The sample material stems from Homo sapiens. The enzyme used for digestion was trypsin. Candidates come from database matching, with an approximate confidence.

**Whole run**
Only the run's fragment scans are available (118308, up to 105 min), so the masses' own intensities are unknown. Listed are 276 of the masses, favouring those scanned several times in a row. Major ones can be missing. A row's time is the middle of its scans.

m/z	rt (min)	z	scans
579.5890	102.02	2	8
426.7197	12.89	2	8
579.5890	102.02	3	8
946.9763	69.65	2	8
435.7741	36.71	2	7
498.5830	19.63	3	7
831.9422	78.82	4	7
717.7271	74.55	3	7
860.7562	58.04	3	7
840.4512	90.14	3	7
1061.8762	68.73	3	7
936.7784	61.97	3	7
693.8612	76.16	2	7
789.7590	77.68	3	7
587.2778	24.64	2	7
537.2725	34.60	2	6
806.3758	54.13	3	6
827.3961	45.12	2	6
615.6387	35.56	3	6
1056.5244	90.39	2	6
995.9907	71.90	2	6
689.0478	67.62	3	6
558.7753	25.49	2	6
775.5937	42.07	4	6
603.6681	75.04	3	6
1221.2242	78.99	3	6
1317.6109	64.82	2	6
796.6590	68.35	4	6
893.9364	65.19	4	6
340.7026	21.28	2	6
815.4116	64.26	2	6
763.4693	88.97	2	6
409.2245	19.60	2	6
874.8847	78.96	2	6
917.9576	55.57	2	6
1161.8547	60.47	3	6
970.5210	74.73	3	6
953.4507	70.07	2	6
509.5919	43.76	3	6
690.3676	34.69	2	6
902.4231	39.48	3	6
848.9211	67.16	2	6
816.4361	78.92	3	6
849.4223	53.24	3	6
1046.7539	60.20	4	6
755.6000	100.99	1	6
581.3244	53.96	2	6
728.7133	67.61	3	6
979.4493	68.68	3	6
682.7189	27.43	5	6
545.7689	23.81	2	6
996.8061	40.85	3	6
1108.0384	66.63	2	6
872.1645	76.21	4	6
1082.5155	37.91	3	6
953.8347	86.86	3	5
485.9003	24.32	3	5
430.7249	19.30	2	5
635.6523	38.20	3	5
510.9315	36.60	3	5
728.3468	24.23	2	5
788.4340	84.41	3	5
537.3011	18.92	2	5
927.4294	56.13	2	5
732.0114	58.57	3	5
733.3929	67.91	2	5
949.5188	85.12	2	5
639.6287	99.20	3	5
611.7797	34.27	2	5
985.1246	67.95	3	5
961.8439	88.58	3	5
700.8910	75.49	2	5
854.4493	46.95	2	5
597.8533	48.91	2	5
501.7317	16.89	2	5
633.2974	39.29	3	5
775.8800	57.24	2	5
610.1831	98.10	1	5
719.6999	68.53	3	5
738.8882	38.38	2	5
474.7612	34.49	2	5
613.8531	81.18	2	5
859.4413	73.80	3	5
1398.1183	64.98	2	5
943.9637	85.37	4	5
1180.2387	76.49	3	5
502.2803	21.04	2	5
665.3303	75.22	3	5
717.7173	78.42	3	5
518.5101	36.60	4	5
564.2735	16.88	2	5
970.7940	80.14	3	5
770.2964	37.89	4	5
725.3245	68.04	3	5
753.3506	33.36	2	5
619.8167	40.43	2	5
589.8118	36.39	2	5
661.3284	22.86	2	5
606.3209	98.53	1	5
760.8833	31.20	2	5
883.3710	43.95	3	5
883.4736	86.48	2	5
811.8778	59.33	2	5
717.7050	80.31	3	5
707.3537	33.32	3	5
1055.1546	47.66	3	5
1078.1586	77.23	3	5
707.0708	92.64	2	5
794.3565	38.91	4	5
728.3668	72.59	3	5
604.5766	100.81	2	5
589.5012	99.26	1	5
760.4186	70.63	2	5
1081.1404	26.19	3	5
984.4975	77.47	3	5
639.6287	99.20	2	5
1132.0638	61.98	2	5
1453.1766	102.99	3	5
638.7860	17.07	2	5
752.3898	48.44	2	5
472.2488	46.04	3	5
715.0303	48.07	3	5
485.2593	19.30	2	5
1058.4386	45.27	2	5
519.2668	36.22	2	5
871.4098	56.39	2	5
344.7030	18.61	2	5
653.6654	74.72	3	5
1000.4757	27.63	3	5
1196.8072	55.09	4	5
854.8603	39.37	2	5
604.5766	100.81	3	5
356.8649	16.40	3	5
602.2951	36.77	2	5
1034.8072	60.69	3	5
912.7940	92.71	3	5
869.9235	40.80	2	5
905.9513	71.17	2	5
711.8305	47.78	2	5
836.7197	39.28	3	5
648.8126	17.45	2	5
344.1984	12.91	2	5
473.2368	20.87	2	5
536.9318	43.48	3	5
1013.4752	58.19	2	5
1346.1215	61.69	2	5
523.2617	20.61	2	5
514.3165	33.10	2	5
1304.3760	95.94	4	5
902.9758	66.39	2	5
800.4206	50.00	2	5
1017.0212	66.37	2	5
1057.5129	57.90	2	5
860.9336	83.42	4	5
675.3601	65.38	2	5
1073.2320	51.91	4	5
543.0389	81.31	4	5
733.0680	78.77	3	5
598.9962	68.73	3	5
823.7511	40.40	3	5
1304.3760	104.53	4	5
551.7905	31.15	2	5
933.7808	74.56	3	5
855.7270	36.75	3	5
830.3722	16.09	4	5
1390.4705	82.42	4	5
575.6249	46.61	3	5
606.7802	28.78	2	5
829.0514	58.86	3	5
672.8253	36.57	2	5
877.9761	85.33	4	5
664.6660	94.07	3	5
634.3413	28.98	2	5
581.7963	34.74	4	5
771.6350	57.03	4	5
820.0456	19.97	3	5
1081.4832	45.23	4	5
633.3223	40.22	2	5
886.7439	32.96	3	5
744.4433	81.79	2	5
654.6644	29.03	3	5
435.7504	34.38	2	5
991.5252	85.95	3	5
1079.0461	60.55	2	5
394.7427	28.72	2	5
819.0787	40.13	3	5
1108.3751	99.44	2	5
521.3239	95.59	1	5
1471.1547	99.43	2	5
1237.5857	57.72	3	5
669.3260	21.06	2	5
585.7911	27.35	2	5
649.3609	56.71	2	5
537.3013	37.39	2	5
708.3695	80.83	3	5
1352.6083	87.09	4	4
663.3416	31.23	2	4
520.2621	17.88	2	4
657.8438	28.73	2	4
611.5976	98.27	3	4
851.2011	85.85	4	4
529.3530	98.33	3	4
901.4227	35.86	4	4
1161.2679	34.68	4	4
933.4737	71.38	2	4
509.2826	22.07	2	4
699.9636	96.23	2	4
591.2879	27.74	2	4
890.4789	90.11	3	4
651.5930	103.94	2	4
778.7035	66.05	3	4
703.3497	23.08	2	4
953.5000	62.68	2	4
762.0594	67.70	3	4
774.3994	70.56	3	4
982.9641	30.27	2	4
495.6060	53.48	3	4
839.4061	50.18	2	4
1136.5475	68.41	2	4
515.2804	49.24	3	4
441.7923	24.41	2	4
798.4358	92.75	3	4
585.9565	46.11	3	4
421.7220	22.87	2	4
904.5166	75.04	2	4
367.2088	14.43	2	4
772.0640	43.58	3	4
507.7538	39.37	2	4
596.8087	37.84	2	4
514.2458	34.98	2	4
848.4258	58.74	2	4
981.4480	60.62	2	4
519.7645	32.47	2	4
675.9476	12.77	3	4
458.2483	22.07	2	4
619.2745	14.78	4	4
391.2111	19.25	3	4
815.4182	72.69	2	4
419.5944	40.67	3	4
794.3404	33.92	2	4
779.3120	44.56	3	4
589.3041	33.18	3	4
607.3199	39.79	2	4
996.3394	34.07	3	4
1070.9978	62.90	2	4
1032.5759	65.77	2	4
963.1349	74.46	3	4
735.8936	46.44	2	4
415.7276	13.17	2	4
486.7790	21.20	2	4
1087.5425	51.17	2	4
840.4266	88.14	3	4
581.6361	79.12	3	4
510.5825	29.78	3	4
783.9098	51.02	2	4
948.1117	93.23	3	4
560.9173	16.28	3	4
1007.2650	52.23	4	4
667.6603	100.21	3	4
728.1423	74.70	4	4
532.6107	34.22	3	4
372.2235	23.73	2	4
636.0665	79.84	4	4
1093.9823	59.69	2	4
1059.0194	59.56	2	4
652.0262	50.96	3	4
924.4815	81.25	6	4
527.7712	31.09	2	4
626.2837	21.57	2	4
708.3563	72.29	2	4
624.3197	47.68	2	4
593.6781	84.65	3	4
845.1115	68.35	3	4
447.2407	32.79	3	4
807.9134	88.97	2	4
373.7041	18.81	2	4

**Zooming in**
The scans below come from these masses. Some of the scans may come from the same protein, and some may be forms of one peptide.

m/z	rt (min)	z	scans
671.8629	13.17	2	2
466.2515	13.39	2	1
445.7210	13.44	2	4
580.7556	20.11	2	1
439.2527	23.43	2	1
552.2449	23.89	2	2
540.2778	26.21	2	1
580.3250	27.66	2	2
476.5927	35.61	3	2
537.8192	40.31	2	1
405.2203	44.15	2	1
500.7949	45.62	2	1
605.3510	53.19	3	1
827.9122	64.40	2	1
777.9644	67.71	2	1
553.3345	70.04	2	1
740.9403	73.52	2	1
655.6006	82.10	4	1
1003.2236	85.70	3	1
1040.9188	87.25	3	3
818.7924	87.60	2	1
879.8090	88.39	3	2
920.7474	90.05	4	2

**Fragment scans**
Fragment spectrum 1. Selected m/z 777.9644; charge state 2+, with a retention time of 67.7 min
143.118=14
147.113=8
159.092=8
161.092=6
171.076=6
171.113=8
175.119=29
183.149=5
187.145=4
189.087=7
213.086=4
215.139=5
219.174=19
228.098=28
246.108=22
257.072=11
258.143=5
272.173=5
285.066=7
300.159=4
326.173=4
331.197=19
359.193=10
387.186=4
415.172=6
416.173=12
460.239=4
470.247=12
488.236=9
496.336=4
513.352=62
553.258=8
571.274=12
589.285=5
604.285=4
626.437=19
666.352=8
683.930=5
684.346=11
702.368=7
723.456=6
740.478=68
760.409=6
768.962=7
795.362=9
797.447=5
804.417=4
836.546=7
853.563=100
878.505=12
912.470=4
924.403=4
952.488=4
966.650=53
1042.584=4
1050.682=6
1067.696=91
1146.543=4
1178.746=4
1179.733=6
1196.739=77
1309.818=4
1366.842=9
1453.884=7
Peak labels: 175.119 -> y1 | 513.352 -> y4 | 626.437 -> y5 | 740.478 -> y6 | 853.563 -> y7 | 966.650 -> y8 | 1067.696 -> y9 | 1196.739 -> y10 | 1309.818 -> y11 | 1366.842 -> y12 | 683.930 -> y12++ | 1453.884 -> y13 | 189.087 -> b2 | 246.108 -> b3 | 359.193 -> b4 | 488.236 -> b5 | 589.285 -> b6 | 702.368 -> b7 | 1042.584 -> b10 | 723.456 -> y6-NH3 | 171.076 -> b2-H2O | 228.098 -> b3-H2O | 571.274 -> b6-H2O | 797.447 -> b8-H2O | 912.470 -> b9-NH3 | 161.092 -> a2 | 331.197 -> a4 | 460.239 -> a5 | 768.962 -> prec-H2O++ | 143.118 -> internal-GL-CO | 171.113 -> internal-GL | 187.145 -> internal-TL-CO | 215.139 -> internal-TL | 258.143 -> internal-SGL | 387.186 -> internal-SGLE
Interpretation: TSGLETLLNIPIKR
Conf.: 99%
Protein: Desmoplakin (DSP, P15924)

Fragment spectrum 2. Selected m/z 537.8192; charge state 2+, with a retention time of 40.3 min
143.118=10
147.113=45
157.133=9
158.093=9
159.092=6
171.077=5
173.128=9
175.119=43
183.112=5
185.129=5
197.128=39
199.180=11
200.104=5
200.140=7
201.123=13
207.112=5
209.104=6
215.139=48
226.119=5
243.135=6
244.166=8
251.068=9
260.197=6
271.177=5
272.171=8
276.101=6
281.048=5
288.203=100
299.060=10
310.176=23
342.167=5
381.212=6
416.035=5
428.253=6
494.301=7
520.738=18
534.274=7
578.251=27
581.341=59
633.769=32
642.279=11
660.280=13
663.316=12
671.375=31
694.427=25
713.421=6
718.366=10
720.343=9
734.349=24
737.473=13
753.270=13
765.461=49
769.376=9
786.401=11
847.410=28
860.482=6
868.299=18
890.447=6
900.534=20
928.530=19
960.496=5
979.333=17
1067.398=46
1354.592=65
Peak labels: 147.113 -> y1 | 310.176 -> y2 | 381.212 -> y3 | 494.301 -> y4 | 581.341 -> b5 | 694.427 -> b6 | 765.461 -> b7 | 928.530 -> b8 | 900.534 -> a8
Interpretation: RLPVDIAYK
Conf.: 95%
Protein: Desmoplakin (DSP, P15924)

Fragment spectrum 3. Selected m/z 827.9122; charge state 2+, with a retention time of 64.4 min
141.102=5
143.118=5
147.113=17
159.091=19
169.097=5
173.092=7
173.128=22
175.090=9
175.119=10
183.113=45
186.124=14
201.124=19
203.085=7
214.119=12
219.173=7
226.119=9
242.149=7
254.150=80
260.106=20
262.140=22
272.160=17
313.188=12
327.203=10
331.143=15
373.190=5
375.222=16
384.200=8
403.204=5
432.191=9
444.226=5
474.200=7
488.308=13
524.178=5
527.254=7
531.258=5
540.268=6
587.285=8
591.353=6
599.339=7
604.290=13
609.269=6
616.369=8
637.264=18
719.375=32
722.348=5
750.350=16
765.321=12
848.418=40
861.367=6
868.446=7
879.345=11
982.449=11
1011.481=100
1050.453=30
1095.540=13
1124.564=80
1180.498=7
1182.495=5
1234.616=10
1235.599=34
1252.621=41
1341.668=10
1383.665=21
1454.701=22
Peak labels: 147.113 -> y1 | 262.140 -> y2 | 375.222 -> y3 | 488.308 -> y4 | 616.369 -> y5 | 719.375 -> y6 | 848.418 -> y7 | 1011.481 -> y8 | 1124.564 -> y9 | 1252.621 -> y10 | 1383.665 -> y11 | 1454.701 -> y12 | 201.124 -> b2 | 272.160 -> b3 | 403.204 -> b4 | 531.258 -> b5 | 599.339 -> y5-NH3 | 1234.616 -> y10-H2O | 1235.599 -> y10-NH3 | 183.113 -> b2-H2O | 254.150 -> b3-H2O | 173.128 -> a2 | 173.092 -> internal-TA | 175.090 -> internal-AM-CO | 203.085 -> internal-AM | 242.149 -> internal-QL | 260.106 -> internal-MQ | 331.143 -> internal-AMQ | 373.190 -> internal-MQL | 432.191 -> internal-TAMQ | 444.226 -> internal-AMQL | 474.200 -> internal-ECQL | 524.178 -> internal-YECQ
Interpretation: VTAMQLYECQLIDK
Conf.: 99%
Protein: Desmoplakin (DSP, P15924)

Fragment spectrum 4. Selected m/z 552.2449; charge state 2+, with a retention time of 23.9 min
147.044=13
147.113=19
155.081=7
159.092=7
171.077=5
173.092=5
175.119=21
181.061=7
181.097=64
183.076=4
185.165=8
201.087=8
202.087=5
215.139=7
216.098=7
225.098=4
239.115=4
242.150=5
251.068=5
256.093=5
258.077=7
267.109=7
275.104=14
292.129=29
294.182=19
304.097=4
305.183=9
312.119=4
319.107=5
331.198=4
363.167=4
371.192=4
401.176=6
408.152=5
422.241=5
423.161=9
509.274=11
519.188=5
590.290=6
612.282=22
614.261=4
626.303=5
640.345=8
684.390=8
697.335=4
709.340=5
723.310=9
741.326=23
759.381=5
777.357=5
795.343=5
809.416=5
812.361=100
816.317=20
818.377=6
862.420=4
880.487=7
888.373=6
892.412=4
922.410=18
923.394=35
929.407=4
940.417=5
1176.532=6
Peak labels: 147.113 -> y1 | 294.182 -> y2 | 422.241 -> y3 | 509.274 -> y4 | 612.282 -> y5 | 741.326 -> y6 | 812.361 -> y7 | 940.417 -> y8 | 292.129 -> b2 | 363.167 -> b3 | 723.310 -> y6-H2O | 795.343 -> y7-NH3 | 922.410 -> y8-H2O | 923.394 -> y8-NH3 | 275.104 -> b2-NH3 | 173.092 -> internal-AE-CO | 183.076 -> internal-AE-H2O | 201.087 -> internal-AE | 216.098 -> internal-SQ | 304.097 -> internal-AEC | 319.107 -> internal-CSQ
Interpretation: YQAECSQFK
Conf.: 99%
Protein: Desmoplakin (DSP, P15924)

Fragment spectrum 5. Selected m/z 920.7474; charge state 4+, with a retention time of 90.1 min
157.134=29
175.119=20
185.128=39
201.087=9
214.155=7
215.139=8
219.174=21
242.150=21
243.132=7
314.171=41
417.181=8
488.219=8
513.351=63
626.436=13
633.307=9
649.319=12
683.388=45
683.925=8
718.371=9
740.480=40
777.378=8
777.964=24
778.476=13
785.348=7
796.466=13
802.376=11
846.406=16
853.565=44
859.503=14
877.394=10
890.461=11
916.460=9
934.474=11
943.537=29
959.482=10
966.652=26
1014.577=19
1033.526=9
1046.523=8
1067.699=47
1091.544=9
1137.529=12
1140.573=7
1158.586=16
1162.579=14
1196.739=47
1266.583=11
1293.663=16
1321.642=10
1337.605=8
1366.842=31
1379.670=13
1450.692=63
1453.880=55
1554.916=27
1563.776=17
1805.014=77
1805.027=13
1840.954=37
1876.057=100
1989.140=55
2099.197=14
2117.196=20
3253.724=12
Compared with scan 1, this peptide measures about 2125.05 Da heavier. The peaks in common include scan 1's y6, y7, y8, y9, y10, y12, y12++ and y13.
Peak labels: 175.119 -> y1 | 513.351 -> y4 | 626.436 -> y5 | 740.480 -> y6 | 853.565 -> y7 | 966.652 -> y8 | 1067.699 -> y9 | 1196.739 -> y10 | 1366.842 -> y12 | 683.925 -> y12++ | 1453.880 -> y13 | 1554.916 -> y14 | 777.964 -> y14++ | 859.503 -> y15++ | 1805.014 -> y16 | 1876.057 -> y17 | 1989.140 -> y18 | 2117.196 -> y19 | 3253.724 -> y29 | 185.128 -> b2 | 314.171 -> b3 | 802.376 -> b8 | 1158.586 -> b11 | 1321.642 -> b12 | 1450.692 -> b13 | 1563.776 -> b14 | 2099.197 -> y19-H2O | 785.348 -> b8-NH3 | 1140.573 -> b11-H2O | 157.134 -> a2 | 201.087 -> internal-AE | 214.155 -> internal-LQ-CO | 215.139 -> internal-TL | 242.150 -> internal-LQ | 243.132 -> internal-EL | 417.181 -> internal-AELC
Interpretation: IAELCANSIKDYELQLASYTSGLETLLNIPIKR
Conf.: 99%
Protein: Desmoplakin (DSP, P15924)

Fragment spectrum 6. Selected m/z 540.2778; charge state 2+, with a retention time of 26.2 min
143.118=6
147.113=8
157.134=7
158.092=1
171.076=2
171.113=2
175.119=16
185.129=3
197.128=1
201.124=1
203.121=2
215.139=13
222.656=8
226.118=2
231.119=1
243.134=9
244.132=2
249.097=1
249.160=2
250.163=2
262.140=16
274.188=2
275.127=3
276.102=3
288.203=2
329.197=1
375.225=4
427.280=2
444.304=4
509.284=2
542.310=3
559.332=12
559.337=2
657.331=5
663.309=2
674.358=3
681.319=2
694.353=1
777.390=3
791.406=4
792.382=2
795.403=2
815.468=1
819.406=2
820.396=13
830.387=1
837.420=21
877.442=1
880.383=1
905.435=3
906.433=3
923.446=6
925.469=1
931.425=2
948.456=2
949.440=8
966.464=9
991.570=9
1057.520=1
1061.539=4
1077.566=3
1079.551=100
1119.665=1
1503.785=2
Peak labels: 175.119 -> y1 | 444.304 -> y3 | 559.332 -> y4 | 674.358 -> y5 | 837.420 -> y6 | 966.464 -> y7 | 243.134 -> b2 | 905.435 -> b7 | 158.092 -> y1-NH3 | 427.280 -> y3-NH3 | 542.310 -> y4-NH3 | 657.331 -> y5-NH3 | 819.406 -> y6-H2O | 820.396 -> y6-NH3 | 948.456 -> y7-H2O | 949.440 -> y7-NH3 | 215.139 -> a2 | 877.442 -> a7 | 1079.551 -> prec
Interpretation: LEYDDLRR
Conf.: 99%
Protein: Desmoplakin (DSP, P15924)

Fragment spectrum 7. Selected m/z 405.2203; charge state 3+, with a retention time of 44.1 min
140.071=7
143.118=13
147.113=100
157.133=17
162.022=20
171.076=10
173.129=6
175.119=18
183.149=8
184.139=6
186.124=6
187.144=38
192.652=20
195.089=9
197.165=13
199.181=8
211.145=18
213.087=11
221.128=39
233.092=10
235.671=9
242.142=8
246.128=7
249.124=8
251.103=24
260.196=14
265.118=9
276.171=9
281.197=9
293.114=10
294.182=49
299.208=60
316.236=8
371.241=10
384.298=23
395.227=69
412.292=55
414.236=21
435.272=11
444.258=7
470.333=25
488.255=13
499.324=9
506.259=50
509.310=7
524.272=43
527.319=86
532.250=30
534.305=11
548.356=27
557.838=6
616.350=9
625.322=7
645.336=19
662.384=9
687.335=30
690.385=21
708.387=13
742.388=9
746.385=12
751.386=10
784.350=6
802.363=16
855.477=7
Peak labels: 147.113 -> y1 | 294.182 -> y2 | 395.227 -> y3 | 524.272 -> y4 | 687.335 -> y5 | 802.363 -> y6 | 186.124 -> b2 | 299.208 -> b3 | 412.292 -> b4 | 527.319 -> b5 | 690.385 -> b6 | 276.171 -> y2-H2O | 506.259 -> y4-H2O | 784.350 -> y6-H2O | 281.197 -> b3-H2O | 509.310 -> b5-H2O | 384.298 -> a4 | 499.324 -> a5 | 662.384 -> a6 | 221.128 -> internal-TF-CO | 249.124 -> internal-TF | 265.118 -> internal-YE-CO | 293.114 -> internal-YE
Interpretation: KGLIDYETFK
Conf.: 99%
Protein: Desmoplakin (DSP, P15924)

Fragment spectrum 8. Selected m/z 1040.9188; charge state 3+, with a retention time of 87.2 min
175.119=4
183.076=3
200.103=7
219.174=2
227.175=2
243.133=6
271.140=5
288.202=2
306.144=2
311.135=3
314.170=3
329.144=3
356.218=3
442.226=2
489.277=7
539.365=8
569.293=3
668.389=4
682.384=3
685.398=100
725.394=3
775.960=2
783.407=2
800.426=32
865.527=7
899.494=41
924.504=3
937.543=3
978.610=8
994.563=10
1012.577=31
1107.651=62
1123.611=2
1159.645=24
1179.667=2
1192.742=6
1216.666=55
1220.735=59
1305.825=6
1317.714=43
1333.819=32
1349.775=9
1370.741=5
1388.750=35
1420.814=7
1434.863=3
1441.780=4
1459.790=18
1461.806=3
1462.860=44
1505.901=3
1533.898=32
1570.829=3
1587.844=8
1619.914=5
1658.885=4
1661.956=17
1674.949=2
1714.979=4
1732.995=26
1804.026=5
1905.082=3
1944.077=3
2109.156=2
Peak labels: 175.119 -> y1 | 288.202 -> y2 | 489.277 -> y4 | 685.398 -> y6 | 800.426 -> y7 | 899.494 -> y8 | 1012.577 -> y9 | 1159.645 -> y10 | 1216.666 -> y11 | 1317.714 -> y12 | 1388.750 -> y13 | 1459.790 -> y14 | 1587.844 -> y15 | 1658.885 -> y16 | 539.365 -> b5 | 865.527 -> b9 | 978.610 -> b10 | 1107.651 -> b11 | 1220.735 -> b12 | 1333.819 -> b13 | 1462.860 -> b14 | 1533.898 -> b15 | 1661.956 -> b16 | 1732.995 -> b17 | 1804.026 -> b18 | 1905.082 -> b19 | 2109.156 -> b21 | 994.563 -> y9-H2O | 1370.741 -> y13-H2O | 1441.780 -> y14-H2O | 1570.829 -> y15-NH3 | 1714.979 -> b17-H2O | 1944.077 -> b20-H2O | 1192.742 -> a12 | 1305.825 -> a13 | 1434.863 -> a14 | 1505.901 -> a15 | 200.103 -> internal-AQ | 227.175 -> internal-LL | 243.133 -> internal-LE | 271.140 -> internal-AQA | 306.144 -> internal-TGF | 311.135 -> internal-EAQ-H2O | 314.170 -> internal-ALE | 329.144 -> internal-EAQ | 356.218 -> internal-LEL | 442.226 -> internal-LEAQ | 569.293 -> internal-PGTALE
Interpretation: IGLVRPGTALELLEAQAATGFIVDPVSNLR
Conf.: 99%
Protein: Desmoplakin (DSP, P15924)

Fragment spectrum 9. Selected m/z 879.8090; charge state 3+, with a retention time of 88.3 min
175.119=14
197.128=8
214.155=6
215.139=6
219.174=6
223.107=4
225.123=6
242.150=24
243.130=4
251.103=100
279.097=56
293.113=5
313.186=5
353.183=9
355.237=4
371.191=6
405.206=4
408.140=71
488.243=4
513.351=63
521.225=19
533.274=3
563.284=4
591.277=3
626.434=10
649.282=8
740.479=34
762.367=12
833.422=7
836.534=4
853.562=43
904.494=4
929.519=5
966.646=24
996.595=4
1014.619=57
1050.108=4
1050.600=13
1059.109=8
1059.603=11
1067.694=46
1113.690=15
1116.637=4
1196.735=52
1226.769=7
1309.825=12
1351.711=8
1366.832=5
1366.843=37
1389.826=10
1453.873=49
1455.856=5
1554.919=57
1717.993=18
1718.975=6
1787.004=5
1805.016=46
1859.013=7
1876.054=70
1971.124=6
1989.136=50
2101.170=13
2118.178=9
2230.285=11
Compared with scan 5, the neutral mass is about 1042.56 Da lighter. Recurring here: that scan's y9, y10, y12, y13, y14, y16, y17 and y18. Shifted by that mass: that scan's b13 to 408.140 (b3 here), b14 to 521.225 (b4 here).
Peak labels: 175.119 -> y1 | 513.351 -> y4 | 626.434 -> y5 | 740.479 -> y6 | 853.562 -> y7 | 966.646 -> y8 | 1067.694 -> y9 | 1196.735 -> y10 | 1309.825 -> y11 | 1366.843 -> y12 | 1453.873 -> y13 | 1554.919 -> y14 | 1717.993 -> y15 | 1805.016 -> y16 | 1876.054 -> y17 | 1989.136 -> y18 | 1059.109 -> y19++ | 2230.285 -> y20 | 279.097 -> b2 | 408.140 -> b3 | 521.225 -> b4 | 649.282 -> b5 | 762.367 -> b6 | 836.534 -> y7-NH3 | 1787.004 -> y16-H2O | 1859.013 -> y17-NH3 | 929.519 -> y17-H2O++ | 1971.124 -> y18-H2O | 251.103 -> a2 | 197.128 -> internal-TL-H2O | 215.139 -> internal-TL | 293.113 -> internal-YE | 313.186 -> internal-QLA | 353.183 -> internal-ELQ-H2O | 355.237 -> internal-LQL | 371.191 -> internal-ELQ | 1059.603 -> y19++ 13C
Interpretation: DYELQLASYTSGLETLLNIPIKR
Conf.: 99%
Protein: Desmoplakin (DSP, P15924)
Probable second peptide in the scan: GALQYLVPILTQTLTK, charge 2, m/z 880.02; its peaks: 242.150 -> b3 | 533.274 -> b5 | 1014.619 -> y9 | 1113.690 -> y10 | 1226.769 -> y11

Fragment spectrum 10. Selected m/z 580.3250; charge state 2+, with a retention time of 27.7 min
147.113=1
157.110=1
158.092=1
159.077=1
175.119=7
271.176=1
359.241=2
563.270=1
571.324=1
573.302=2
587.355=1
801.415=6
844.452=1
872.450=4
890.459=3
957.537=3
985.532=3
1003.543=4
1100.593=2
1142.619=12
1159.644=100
Peak labels: 175.119 -> y1 | 359.241 -> y3 | 587.355 -> y5 | 890.459 -> y8 | 1003.543 -> y9 | 573.302 -> b5 | 801.415 -> b7 | 872.450 -> b8 | 985.532 -> b9 | 157.110 -> y1-H2O | 158.092 -> y1-NH3 | 271.176 -> y2-NH3 | 844.452 -> a8 | 957.537 -> a9 | 571.324 -> prec-H2O++ | 1159.644 -> prec
Interpretation: RLSSEVEALR
Conf.: 99%
Protein: Desmoplakin (DSP, P15924)

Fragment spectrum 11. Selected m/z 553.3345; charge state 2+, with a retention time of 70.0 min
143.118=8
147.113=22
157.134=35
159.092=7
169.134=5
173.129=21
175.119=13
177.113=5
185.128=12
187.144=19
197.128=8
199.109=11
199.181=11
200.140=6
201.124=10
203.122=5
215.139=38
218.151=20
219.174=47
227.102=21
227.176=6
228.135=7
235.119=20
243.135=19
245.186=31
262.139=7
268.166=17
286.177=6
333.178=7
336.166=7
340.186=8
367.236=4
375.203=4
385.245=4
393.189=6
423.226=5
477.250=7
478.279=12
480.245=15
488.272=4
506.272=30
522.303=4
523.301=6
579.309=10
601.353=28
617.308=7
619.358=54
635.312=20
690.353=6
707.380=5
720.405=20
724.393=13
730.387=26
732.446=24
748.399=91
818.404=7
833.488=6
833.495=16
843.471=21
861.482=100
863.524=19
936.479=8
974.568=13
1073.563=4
Peak labels: 245.186 -> y2 | 243.135 -> b2 | 340.186 -> b3 | 477.250 -> b4 | 635.312 -> b6 | 748.399 -> b7 | 861.482 -> b8 | 974.568 -> b9 | 227.176 -> y2-H2O | 617.308 -> b6-H2O | 730.387 -> b7-H2O | 843.471 -> b8-H2O | 215.139 -> a2 | 720.405 -> a7 | 833.488 -> a8 | 336.166 -> internal-PHT | 385.245 -> internal-TGLL | 393.189 -> internal-PHTG | 506.272 -> internal-PHTGL | 619.358 -> internal-PHTGLL
Interpretation: IEPHTGLLLL
Conf.: 99%
Protein: Desmoplakin (DSP, P15924)

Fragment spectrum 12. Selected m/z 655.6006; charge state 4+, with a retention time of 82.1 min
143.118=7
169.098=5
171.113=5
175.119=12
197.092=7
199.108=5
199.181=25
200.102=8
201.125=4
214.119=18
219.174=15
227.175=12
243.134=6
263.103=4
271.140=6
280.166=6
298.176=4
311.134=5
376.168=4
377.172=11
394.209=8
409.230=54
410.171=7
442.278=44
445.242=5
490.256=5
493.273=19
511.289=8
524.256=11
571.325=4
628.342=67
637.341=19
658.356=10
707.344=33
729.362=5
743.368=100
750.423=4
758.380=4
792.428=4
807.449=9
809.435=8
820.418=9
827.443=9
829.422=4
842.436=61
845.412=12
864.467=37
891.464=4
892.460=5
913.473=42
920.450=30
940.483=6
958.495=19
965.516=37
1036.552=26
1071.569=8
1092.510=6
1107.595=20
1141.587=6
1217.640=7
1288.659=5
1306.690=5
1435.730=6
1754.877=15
Peak labels: 175.119 -> y1 | 409.230 -> y3 | 524.256 -> y4 | 637.341 -> y5 | 750.423 -> y6 | 807.449 -> y7 | 864.467 -> y8 | 965.516 -> y9 | 1036.552 -> y10 | 1107.595 -> y11 | 1306.690 -> y13 | 1435.730 -> y14 | 227.175 -> b2 | 827.443 -> b8 | 958.495 -> b9 | 1071.569 -> b10 | 1217.640 -> y12-H2O | 1288.659 -> y13-H2O | 809.435 -> b8-H2O | 940.483 -> b9-H2O | 199.181 -> a2 | 271.140 -> internal-AQA | 280.166 -> internal-ISP-H2O | 298.176 -> internal-ISP
Interpretation: LISPESTVMLLEAQAATGGIIDPHR
Conf.: 99%
Protein: Desmoplakin (DSP, P15924)

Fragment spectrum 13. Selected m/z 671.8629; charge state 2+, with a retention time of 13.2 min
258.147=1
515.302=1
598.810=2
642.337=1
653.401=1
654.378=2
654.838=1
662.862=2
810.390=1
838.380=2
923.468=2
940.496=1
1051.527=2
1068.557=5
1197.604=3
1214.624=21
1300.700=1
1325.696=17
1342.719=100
Peak labels: 642.337 -> b5 | 940.496 -> b8 | 1068.557 -> b9 | 598.810 -> b10++ | 258.147 -> y2-NH3 | 810.390 -> b7-NH3 | 923.468 -> b8-NH3 | 1051.527 -> b9-NH3 | 662.862 -> prec-H2O++ | 1342.719 -> prec
Interpretation: RRAEENALQQK
Conf.: 90%
Protein: Desmoplakin (DSP, P15924)

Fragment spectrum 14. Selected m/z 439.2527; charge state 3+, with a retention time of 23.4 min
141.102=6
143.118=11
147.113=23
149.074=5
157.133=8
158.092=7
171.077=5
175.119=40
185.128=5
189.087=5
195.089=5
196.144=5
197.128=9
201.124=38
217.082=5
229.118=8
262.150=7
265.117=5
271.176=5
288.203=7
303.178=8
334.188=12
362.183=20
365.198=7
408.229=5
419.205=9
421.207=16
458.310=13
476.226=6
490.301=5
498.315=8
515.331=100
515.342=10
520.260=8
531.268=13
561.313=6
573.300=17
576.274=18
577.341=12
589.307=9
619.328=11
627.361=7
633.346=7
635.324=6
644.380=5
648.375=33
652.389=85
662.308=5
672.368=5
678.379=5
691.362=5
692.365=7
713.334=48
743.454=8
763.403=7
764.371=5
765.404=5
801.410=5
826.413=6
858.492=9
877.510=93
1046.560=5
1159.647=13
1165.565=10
Against scan 10, the neutral mass is about 156.10 Da heavier. Shared peaks include scan 10's b5, b7 and y1. Moved by the same mass: scan 10's y3 to 515.342 (y4 here), y5 to 743.454 (y6 here), y8 to 1046.560 (y9 here), y9 to 1159.647 (y10 here).
Peak labels: 175.119 -> y1 | 515.342 -> y4 | 644.380 -> y5 | 743.454 -> y6 | 1046.560 -> y9 | 1159.647 -> y10 | 573.300 -> b5 | 672.368 -> b6 | 801.410 -> b7 | 158.092 -> y1-NH3 | 498.315 -> y4-NH3 | 627.361 -> y5-NH3
Interpretation: RLSSEVEALRR
Conf.: 90%
Protein: Desmoplakin (DSP, P15924)

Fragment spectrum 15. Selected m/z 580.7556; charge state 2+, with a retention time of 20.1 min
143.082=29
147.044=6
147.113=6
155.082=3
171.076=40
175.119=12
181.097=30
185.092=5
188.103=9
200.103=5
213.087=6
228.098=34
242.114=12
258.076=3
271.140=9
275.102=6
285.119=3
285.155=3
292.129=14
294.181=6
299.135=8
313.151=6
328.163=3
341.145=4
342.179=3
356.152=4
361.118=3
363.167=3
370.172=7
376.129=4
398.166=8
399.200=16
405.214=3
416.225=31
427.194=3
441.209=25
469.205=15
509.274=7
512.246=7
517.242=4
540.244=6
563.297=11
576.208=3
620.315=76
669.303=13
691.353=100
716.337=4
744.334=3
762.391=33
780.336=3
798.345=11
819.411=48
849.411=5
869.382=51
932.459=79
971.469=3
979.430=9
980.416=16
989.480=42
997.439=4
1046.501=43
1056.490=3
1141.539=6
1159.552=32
Relative to scan 4, the neutral mass is about 57.02 Da heavier. Recurring here: scan 4's b2, b3, y1, y2 and y4. Shifted by that mass: that scan's y5 to 669.303, y6 to 798.345, y7 to 869.382, y8 to 997.439.
Peak labels: 147.113 -> y1 | 294.181 -> y2 | 509.274 -> y4 | 669.303 -> y5 | 798.345 -> y6 | 869.382 -> y7 | 997.439 -> y8 | 292.129 -> b2 | 363.167 -> b3 | 405.214 -> y3-NH3 | 780.336 -> y6-H2O | 979.430 -> y8-H2O | 980.416 -> y8-NH3 | 275.102 -> b2-NH3
Interpretation: YQAEC(cam)SQFK
Conf.: 90%
Protein: Desmoplakin (DSP, P15924)

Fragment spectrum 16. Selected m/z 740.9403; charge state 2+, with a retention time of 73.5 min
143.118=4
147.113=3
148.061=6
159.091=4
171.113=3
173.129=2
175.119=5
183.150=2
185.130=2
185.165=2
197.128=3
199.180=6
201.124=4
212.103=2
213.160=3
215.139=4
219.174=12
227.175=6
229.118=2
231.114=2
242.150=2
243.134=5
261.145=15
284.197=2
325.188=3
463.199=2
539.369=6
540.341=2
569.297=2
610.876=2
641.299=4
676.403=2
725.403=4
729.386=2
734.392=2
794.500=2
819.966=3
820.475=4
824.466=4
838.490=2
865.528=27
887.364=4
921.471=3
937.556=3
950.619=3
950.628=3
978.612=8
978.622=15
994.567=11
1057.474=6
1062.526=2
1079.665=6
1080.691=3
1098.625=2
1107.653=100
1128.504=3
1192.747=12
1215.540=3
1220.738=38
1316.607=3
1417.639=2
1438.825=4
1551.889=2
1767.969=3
Relative to scan 8, this peptide measures about 1639.87 Da lighter. The peaks in common include that scan's b5, b9, b10, b11 and b12.
Peak labels: 148.061 -> y1 | 261.145 -> y2 | 1098.625 -> y10 | 171.113 -> b2 | 284.197 -> b3 | 539.369 -> b5 | 865.528 -> b9 | 978.612 -> b10 | 1107.653 -> b11 | 1220.738 -> b12 | 610.876 -> b12++ | 243.134 -> y2-H2O | 143.118 -> a2 | 950.619 -> a10 | 1079.665 -> a11 | 1192.747 -> a12 | 185.130 -> internal-AL | 185.165 -> internal-LV-CO | 199.180 -> internal-LL-CO | 213.160 -> internal-LV | 227.175 -> internal-LL | 569.297 -> internal-PGTALE
Interpretation: IGLVRPGTALELLE
Conf.: 99%
Protein: Desmoplakin (DSP, P15924)

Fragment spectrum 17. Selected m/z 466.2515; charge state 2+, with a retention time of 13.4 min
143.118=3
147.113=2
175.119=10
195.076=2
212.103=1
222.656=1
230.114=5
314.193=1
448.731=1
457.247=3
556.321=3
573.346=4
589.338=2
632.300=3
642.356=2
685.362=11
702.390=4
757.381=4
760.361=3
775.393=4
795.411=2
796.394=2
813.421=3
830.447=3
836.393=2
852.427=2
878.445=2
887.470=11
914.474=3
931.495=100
Peak labels: 175.119 -> y1 | 573.346 -> y4 | 702.390 -> y5 | 830.447 -> y6 | 230.114 -> b2 | 757.381 -> b6 | 314.193 -> y2-NH3 | 556.321 -> y4-NH3 | 685.362 -> y5-NH3 | 813.421 -> y6-NH3 | 212.103 -> b2-H2O | 457.247 -> prec-H2O++ | 931.495 -> prec
Interpretation: TQEELRR
Conf.: 99%
Protein: Desmoplakin (DSP, P15924)

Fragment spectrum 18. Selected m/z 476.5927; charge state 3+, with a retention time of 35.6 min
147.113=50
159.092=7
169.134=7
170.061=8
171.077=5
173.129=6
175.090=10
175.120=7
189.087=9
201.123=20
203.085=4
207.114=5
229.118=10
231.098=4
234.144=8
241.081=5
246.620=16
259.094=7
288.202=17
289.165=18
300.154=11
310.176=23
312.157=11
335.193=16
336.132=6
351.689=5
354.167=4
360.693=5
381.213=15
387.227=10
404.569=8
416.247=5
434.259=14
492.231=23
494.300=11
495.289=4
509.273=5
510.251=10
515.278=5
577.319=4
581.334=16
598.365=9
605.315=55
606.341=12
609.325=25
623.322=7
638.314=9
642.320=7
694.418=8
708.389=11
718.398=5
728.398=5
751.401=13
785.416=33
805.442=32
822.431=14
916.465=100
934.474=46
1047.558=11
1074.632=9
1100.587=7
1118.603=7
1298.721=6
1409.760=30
Relative to scan 2, this peptide measures about 353.13 Da heavier. Recurring here: that scan's y1, y2, y3 and y4. Moved by the same mass: scan 2's b5 to 934.474 (b8 here), b6 to 1047.558 (b9 here), b7 to 1118.603 (b10 here).
Peak labels: 147.113 -> y1 | 310.176 -> y2 | 381.213 -> y3 | 494.300 -> y4 | 609.325 -> y5 | 708.389 -> y6 | 805.442 -> y7 | 1074.632 -> y9 | 404.569 -> y10+++ | 1298.721 -> y11 | 623.322 -> b5 | 360.693 -> b6++ | 934.474 -> b8 | 1047.558 -> b9 | 1118.603 -> b10 | 336.132 -> b3-H2O | 492.231 -> b4-H2O | 246.620 -> b4-H2O++ | 605.315 -> b5-H2O | 351.689 -> b6-H2O++ | 916.465 -> b8-H2O | 515.278 -> b9-H2O++ | 1100.587 -> b10-H2O | 189.087 -> a2 | 201.123 -> internal-DI-CO | 229.118 -> internal-DI | 300.154 -> internal-DIA | 312.157 -> internal-PVD
Interpretation: ESHRLPVDIAYK
Conf.: 99%
Protein: Desmoplakin (DSP, P15924)
Probable second peptide in the scan: EELFVTSK, charge 2, m/z 476.75; its peaks: 234.144 -> y2 | 259.094 -> b2 | 335.193 -> y3 | 434.259 -> y4 | 581.334 -> y5 | 694.418 -> y6

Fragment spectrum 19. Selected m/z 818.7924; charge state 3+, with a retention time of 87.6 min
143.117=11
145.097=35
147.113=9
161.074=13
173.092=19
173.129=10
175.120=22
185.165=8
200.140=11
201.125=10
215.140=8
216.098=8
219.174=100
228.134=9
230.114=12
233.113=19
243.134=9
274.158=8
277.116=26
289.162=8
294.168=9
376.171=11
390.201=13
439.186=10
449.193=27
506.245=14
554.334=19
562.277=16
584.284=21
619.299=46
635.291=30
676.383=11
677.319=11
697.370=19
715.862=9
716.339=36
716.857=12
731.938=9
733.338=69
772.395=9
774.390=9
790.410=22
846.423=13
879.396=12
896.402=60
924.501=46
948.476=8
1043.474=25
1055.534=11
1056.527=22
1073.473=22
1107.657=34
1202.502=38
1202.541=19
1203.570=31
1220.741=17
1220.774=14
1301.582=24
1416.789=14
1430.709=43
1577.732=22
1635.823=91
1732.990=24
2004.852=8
Against scan 8, the neutral mass is about 666.38 Da lighter. The peaks in common include scan 8's b11, b12 and b17. Shifted by that mass: that scan's y8 to 233.113 (y2 here).
Peak labels: 233.113 -> y2 | 1107.657 -> b11 | 554.334 -> b11++ | 1220.741 -> b12 | 731.938 -> b14++ | 1732.990 -> b17 | 143.117 -> a2
Interpretation: IGLVRPGTALELLEAQAATGFIVD
Conf.: 60%
Protein: Desmoplakin (DSP, P15924), if the peptide is right

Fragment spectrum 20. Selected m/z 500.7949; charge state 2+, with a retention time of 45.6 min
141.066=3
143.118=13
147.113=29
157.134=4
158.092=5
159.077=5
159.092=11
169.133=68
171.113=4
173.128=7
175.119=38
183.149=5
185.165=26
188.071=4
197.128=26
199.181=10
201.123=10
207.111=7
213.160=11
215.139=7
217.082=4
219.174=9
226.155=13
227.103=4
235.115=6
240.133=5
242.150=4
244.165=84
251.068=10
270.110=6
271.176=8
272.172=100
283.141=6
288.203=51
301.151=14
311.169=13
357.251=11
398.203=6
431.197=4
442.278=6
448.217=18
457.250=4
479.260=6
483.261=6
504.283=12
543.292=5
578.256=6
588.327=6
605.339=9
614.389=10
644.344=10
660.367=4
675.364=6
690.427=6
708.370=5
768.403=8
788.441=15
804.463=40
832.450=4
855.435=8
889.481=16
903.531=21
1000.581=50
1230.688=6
Peak labels: 147.113 -> y1 | 244.165 -> y2 | 357.251 -> y3 | 690.427 -> y6 | 804.463 -> y7 | 903.531 -> y8 | 197.128 -> b2 | 311.169 -> b3 | 398.203 -> b4 | 644.344 -> b6 | 226.155 -> y2-H2O | 479.260 -> b5-H2O | 169.133 -> a2 | 1000.581 -> prec | 283.141 -> internal-VNS-H2O | 301.151 -> internal-VNS | 448.217 -> internal-NSVF
Interpretation: PVNSVFLPK
Conf.: 99%
Protein: Desmoplakin (DSP, P15924)

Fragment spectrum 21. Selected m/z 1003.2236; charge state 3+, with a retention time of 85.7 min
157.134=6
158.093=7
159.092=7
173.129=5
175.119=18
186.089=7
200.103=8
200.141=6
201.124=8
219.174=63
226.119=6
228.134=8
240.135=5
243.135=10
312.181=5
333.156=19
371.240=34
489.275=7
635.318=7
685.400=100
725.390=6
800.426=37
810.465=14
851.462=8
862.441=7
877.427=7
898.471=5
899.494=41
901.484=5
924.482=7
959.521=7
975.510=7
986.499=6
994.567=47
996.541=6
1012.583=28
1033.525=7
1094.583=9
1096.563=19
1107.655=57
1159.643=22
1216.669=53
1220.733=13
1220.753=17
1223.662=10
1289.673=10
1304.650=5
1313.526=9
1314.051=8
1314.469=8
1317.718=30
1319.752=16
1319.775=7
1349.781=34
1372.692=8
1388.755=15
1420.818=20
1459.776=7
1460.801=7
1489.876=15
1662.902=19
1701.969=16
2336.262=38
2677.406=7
Against scan 8, the neutral mass is about 113.09 Da lighter. Recurring here: that scan's y6, y7, y8, y9, y10, y11, y12 and y13. Shifted by that mass: that scan's b11 to 994.567 (b10 here), b12 to 1107.655 (b11 here), b13 to 1220.733 (b12 here), b14 to 1349.781 (b13 here), b15 to 1420.818 (b14 here).
Peak labels: 175.119 -> y1 | 489.275 -> y4 | 685.400 -> y6 | 800.426 -> y7 | 899.494 -> y8 | 1012.583 -> y9 | 1159.643 -> y10 | 1216.669 -> y11 | 1317.718 -> y12 | 1388.755 -> y13 | 994.567 -> b10 | 1107.655 -> b11 | 1220.733 -> b12 | 1349.781 -> b13 | 1420.818 -> b14 | 810.465 -> b16++ | 158.093 -> y1-NH3 | 200.103 -> internal-AQ | 200.141 -> internal-NL-CO | 228.134 -> internal-NL | 243.135 -> internal-LE
Interpretation: GLVRPGTALELLEAQAATGFIVDPVSNLR
Conf.: 99%
Protein: Desmoplakin (DSP, P15924)

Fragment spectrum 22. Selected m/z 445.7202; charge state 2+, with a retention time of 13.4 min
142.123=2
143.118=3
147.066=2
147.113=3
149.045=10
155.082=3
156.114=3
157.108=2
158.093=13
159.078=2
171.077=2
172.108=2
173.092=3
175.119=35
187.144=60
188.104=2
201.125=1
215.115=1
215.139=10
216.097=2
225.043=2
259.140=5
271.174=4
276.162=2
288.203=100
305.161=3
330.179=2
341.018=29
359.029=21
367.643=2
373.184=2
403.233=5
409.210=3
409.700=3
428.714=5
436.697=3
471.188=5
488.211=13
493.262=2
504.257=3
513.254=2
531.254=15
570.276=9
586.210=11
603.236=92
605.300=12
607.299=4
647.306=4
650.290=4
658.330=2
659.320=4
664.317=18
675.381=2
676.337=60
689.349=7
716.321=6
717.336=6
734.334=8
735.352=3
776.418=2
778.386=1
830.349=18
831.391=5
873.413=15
Peak labels: 175.119 -> y1 | 288.203 -> y2 | 403.233 -> y3 | 647.306 -> y5 | 734.334 -> y6 | 373.184 -> b3 | 488.211 -> b4 | 603.236 -> b5 | 716.321 -> b6 | 157.108 -> y1-H2O | 158.093 -> y1-NH3 | 271.174 -> y2-NH3 | 471.188 -> b4-NH3 | 586.210 -> b5-NH3
Interpretation: RSEDDLR
Conf.: 99%
Protein: Desmoplakin (DSP, P15924)

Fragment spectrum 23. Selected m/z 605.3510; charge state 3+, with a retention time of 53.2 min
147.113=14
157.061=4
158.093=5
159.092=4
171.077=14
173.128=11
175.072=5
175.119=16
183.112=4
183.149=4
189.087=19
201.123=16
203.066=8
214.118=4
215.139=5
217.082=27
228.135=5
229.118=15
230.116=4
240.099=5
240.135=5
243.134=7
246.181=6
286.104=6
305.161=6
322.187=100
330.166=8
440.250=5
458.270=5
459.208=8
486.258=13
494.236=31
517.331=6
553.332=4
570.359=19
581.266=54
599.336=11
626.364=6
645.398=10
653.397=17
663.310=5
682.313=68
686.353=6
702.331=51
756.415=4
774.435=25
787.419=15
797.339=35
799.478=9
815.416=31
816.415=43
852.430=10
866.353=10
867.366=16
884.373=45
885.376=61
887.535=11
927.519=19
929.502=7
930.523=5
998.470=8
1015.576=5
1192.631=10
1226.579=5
Peak labels: 147.113 -> y1 | 246.181 -> y2 | 517.331 -> y5 | 645.398 -> y6 | 774.435 -> y7 | 887.535 -> y8 | 1015.576 -> y9 | 570.359 -> b5 | 799.478 -> b7 | 927.519 -> b8 | 215.139 -> y4-NH3++ | 756.415 -> y7-H2O | 440.250 -> b4-NH3 | 553.332 -> b5-NH3 | 653.397 -> b6-H2O | 599.336 -> prec-H2O+++
Interpretation: KITNLTQQLEQASIVK
Conf.: 99%
Protein: Desmoplakin (DSP, P15924)

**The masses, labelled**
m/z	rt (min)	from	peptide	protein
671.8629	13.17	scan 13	RRAEENALQQK	DSP
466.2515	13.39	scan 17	TQEELRR	DSP
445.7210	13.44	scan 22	RSEDDLR	DSP
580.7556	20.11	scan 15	YQAEC(cam)SQFK	DSP
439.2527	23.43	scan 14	RLSSEVEALRR	DSP
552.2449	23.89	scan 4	YQAECSQFK	DSP
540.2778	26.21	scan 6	LEYDDLRR	DSP
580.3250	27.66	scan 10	RLSSEVEALR	DSP
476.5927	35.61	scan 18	ESHRLPVDIAYK	DSP
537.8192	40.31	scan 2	RLPVDIAYK	DSP
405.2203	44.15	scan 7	KGLIDYETFK	DSP
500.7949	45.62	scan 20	PVNSVFLPK	DSP
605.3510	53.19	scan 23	KITNLTQQLEQASIVK	DSP
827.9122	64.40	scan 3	VTAMQLYECQLIDK	DSP
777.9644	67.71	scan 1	TSGLETLLNIPIKR	DSP
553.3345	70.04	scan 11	IEPHTGLLLL	DSP
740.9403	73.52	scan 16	IGLVRPGTALELLE	DSP
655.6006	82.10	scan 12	LISPESTVMLLEAQAATGGIIDPHR	DSP
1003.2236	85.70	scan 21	GLVRPGTALELLEAQAATGFIVDPVSNLR	DSP
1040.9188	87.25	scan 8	IGLVRPGTALELLEAQAATGFIVDPVSNLR	DSP
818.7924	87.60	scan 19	IGLVRPGTALELLEAQAATGFIVD (uncertain)	DSP, if the peptide is right
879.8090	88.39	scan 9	DYELQLASYTSGLETLLNIPIKR	DSP
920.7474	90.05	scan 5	IAELCANSIKDYELQLASYTSGLETLLNIPIKR	DSP

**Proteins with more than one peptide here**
- Scans 1, 2, 3, 4, 5, 6, 7, 8, 9, 10, 11, 12, 13, 14, 15, 16, 17, 18, 20, 21, 22 and 23: 21 peptides of Desmoplakin (DSP, P15924). These scans cover residues 950-982, 1065-1073, 1268-1278, 1611-1626, 1628-1634, 1650-1666, 1729-1736, 1975-1988, 2039-2063, 2137-2145, 2192-2201, 2280-2309, 2382-2393 and 2485-2494 of its 2871 residues. Scan 19 may belong here too.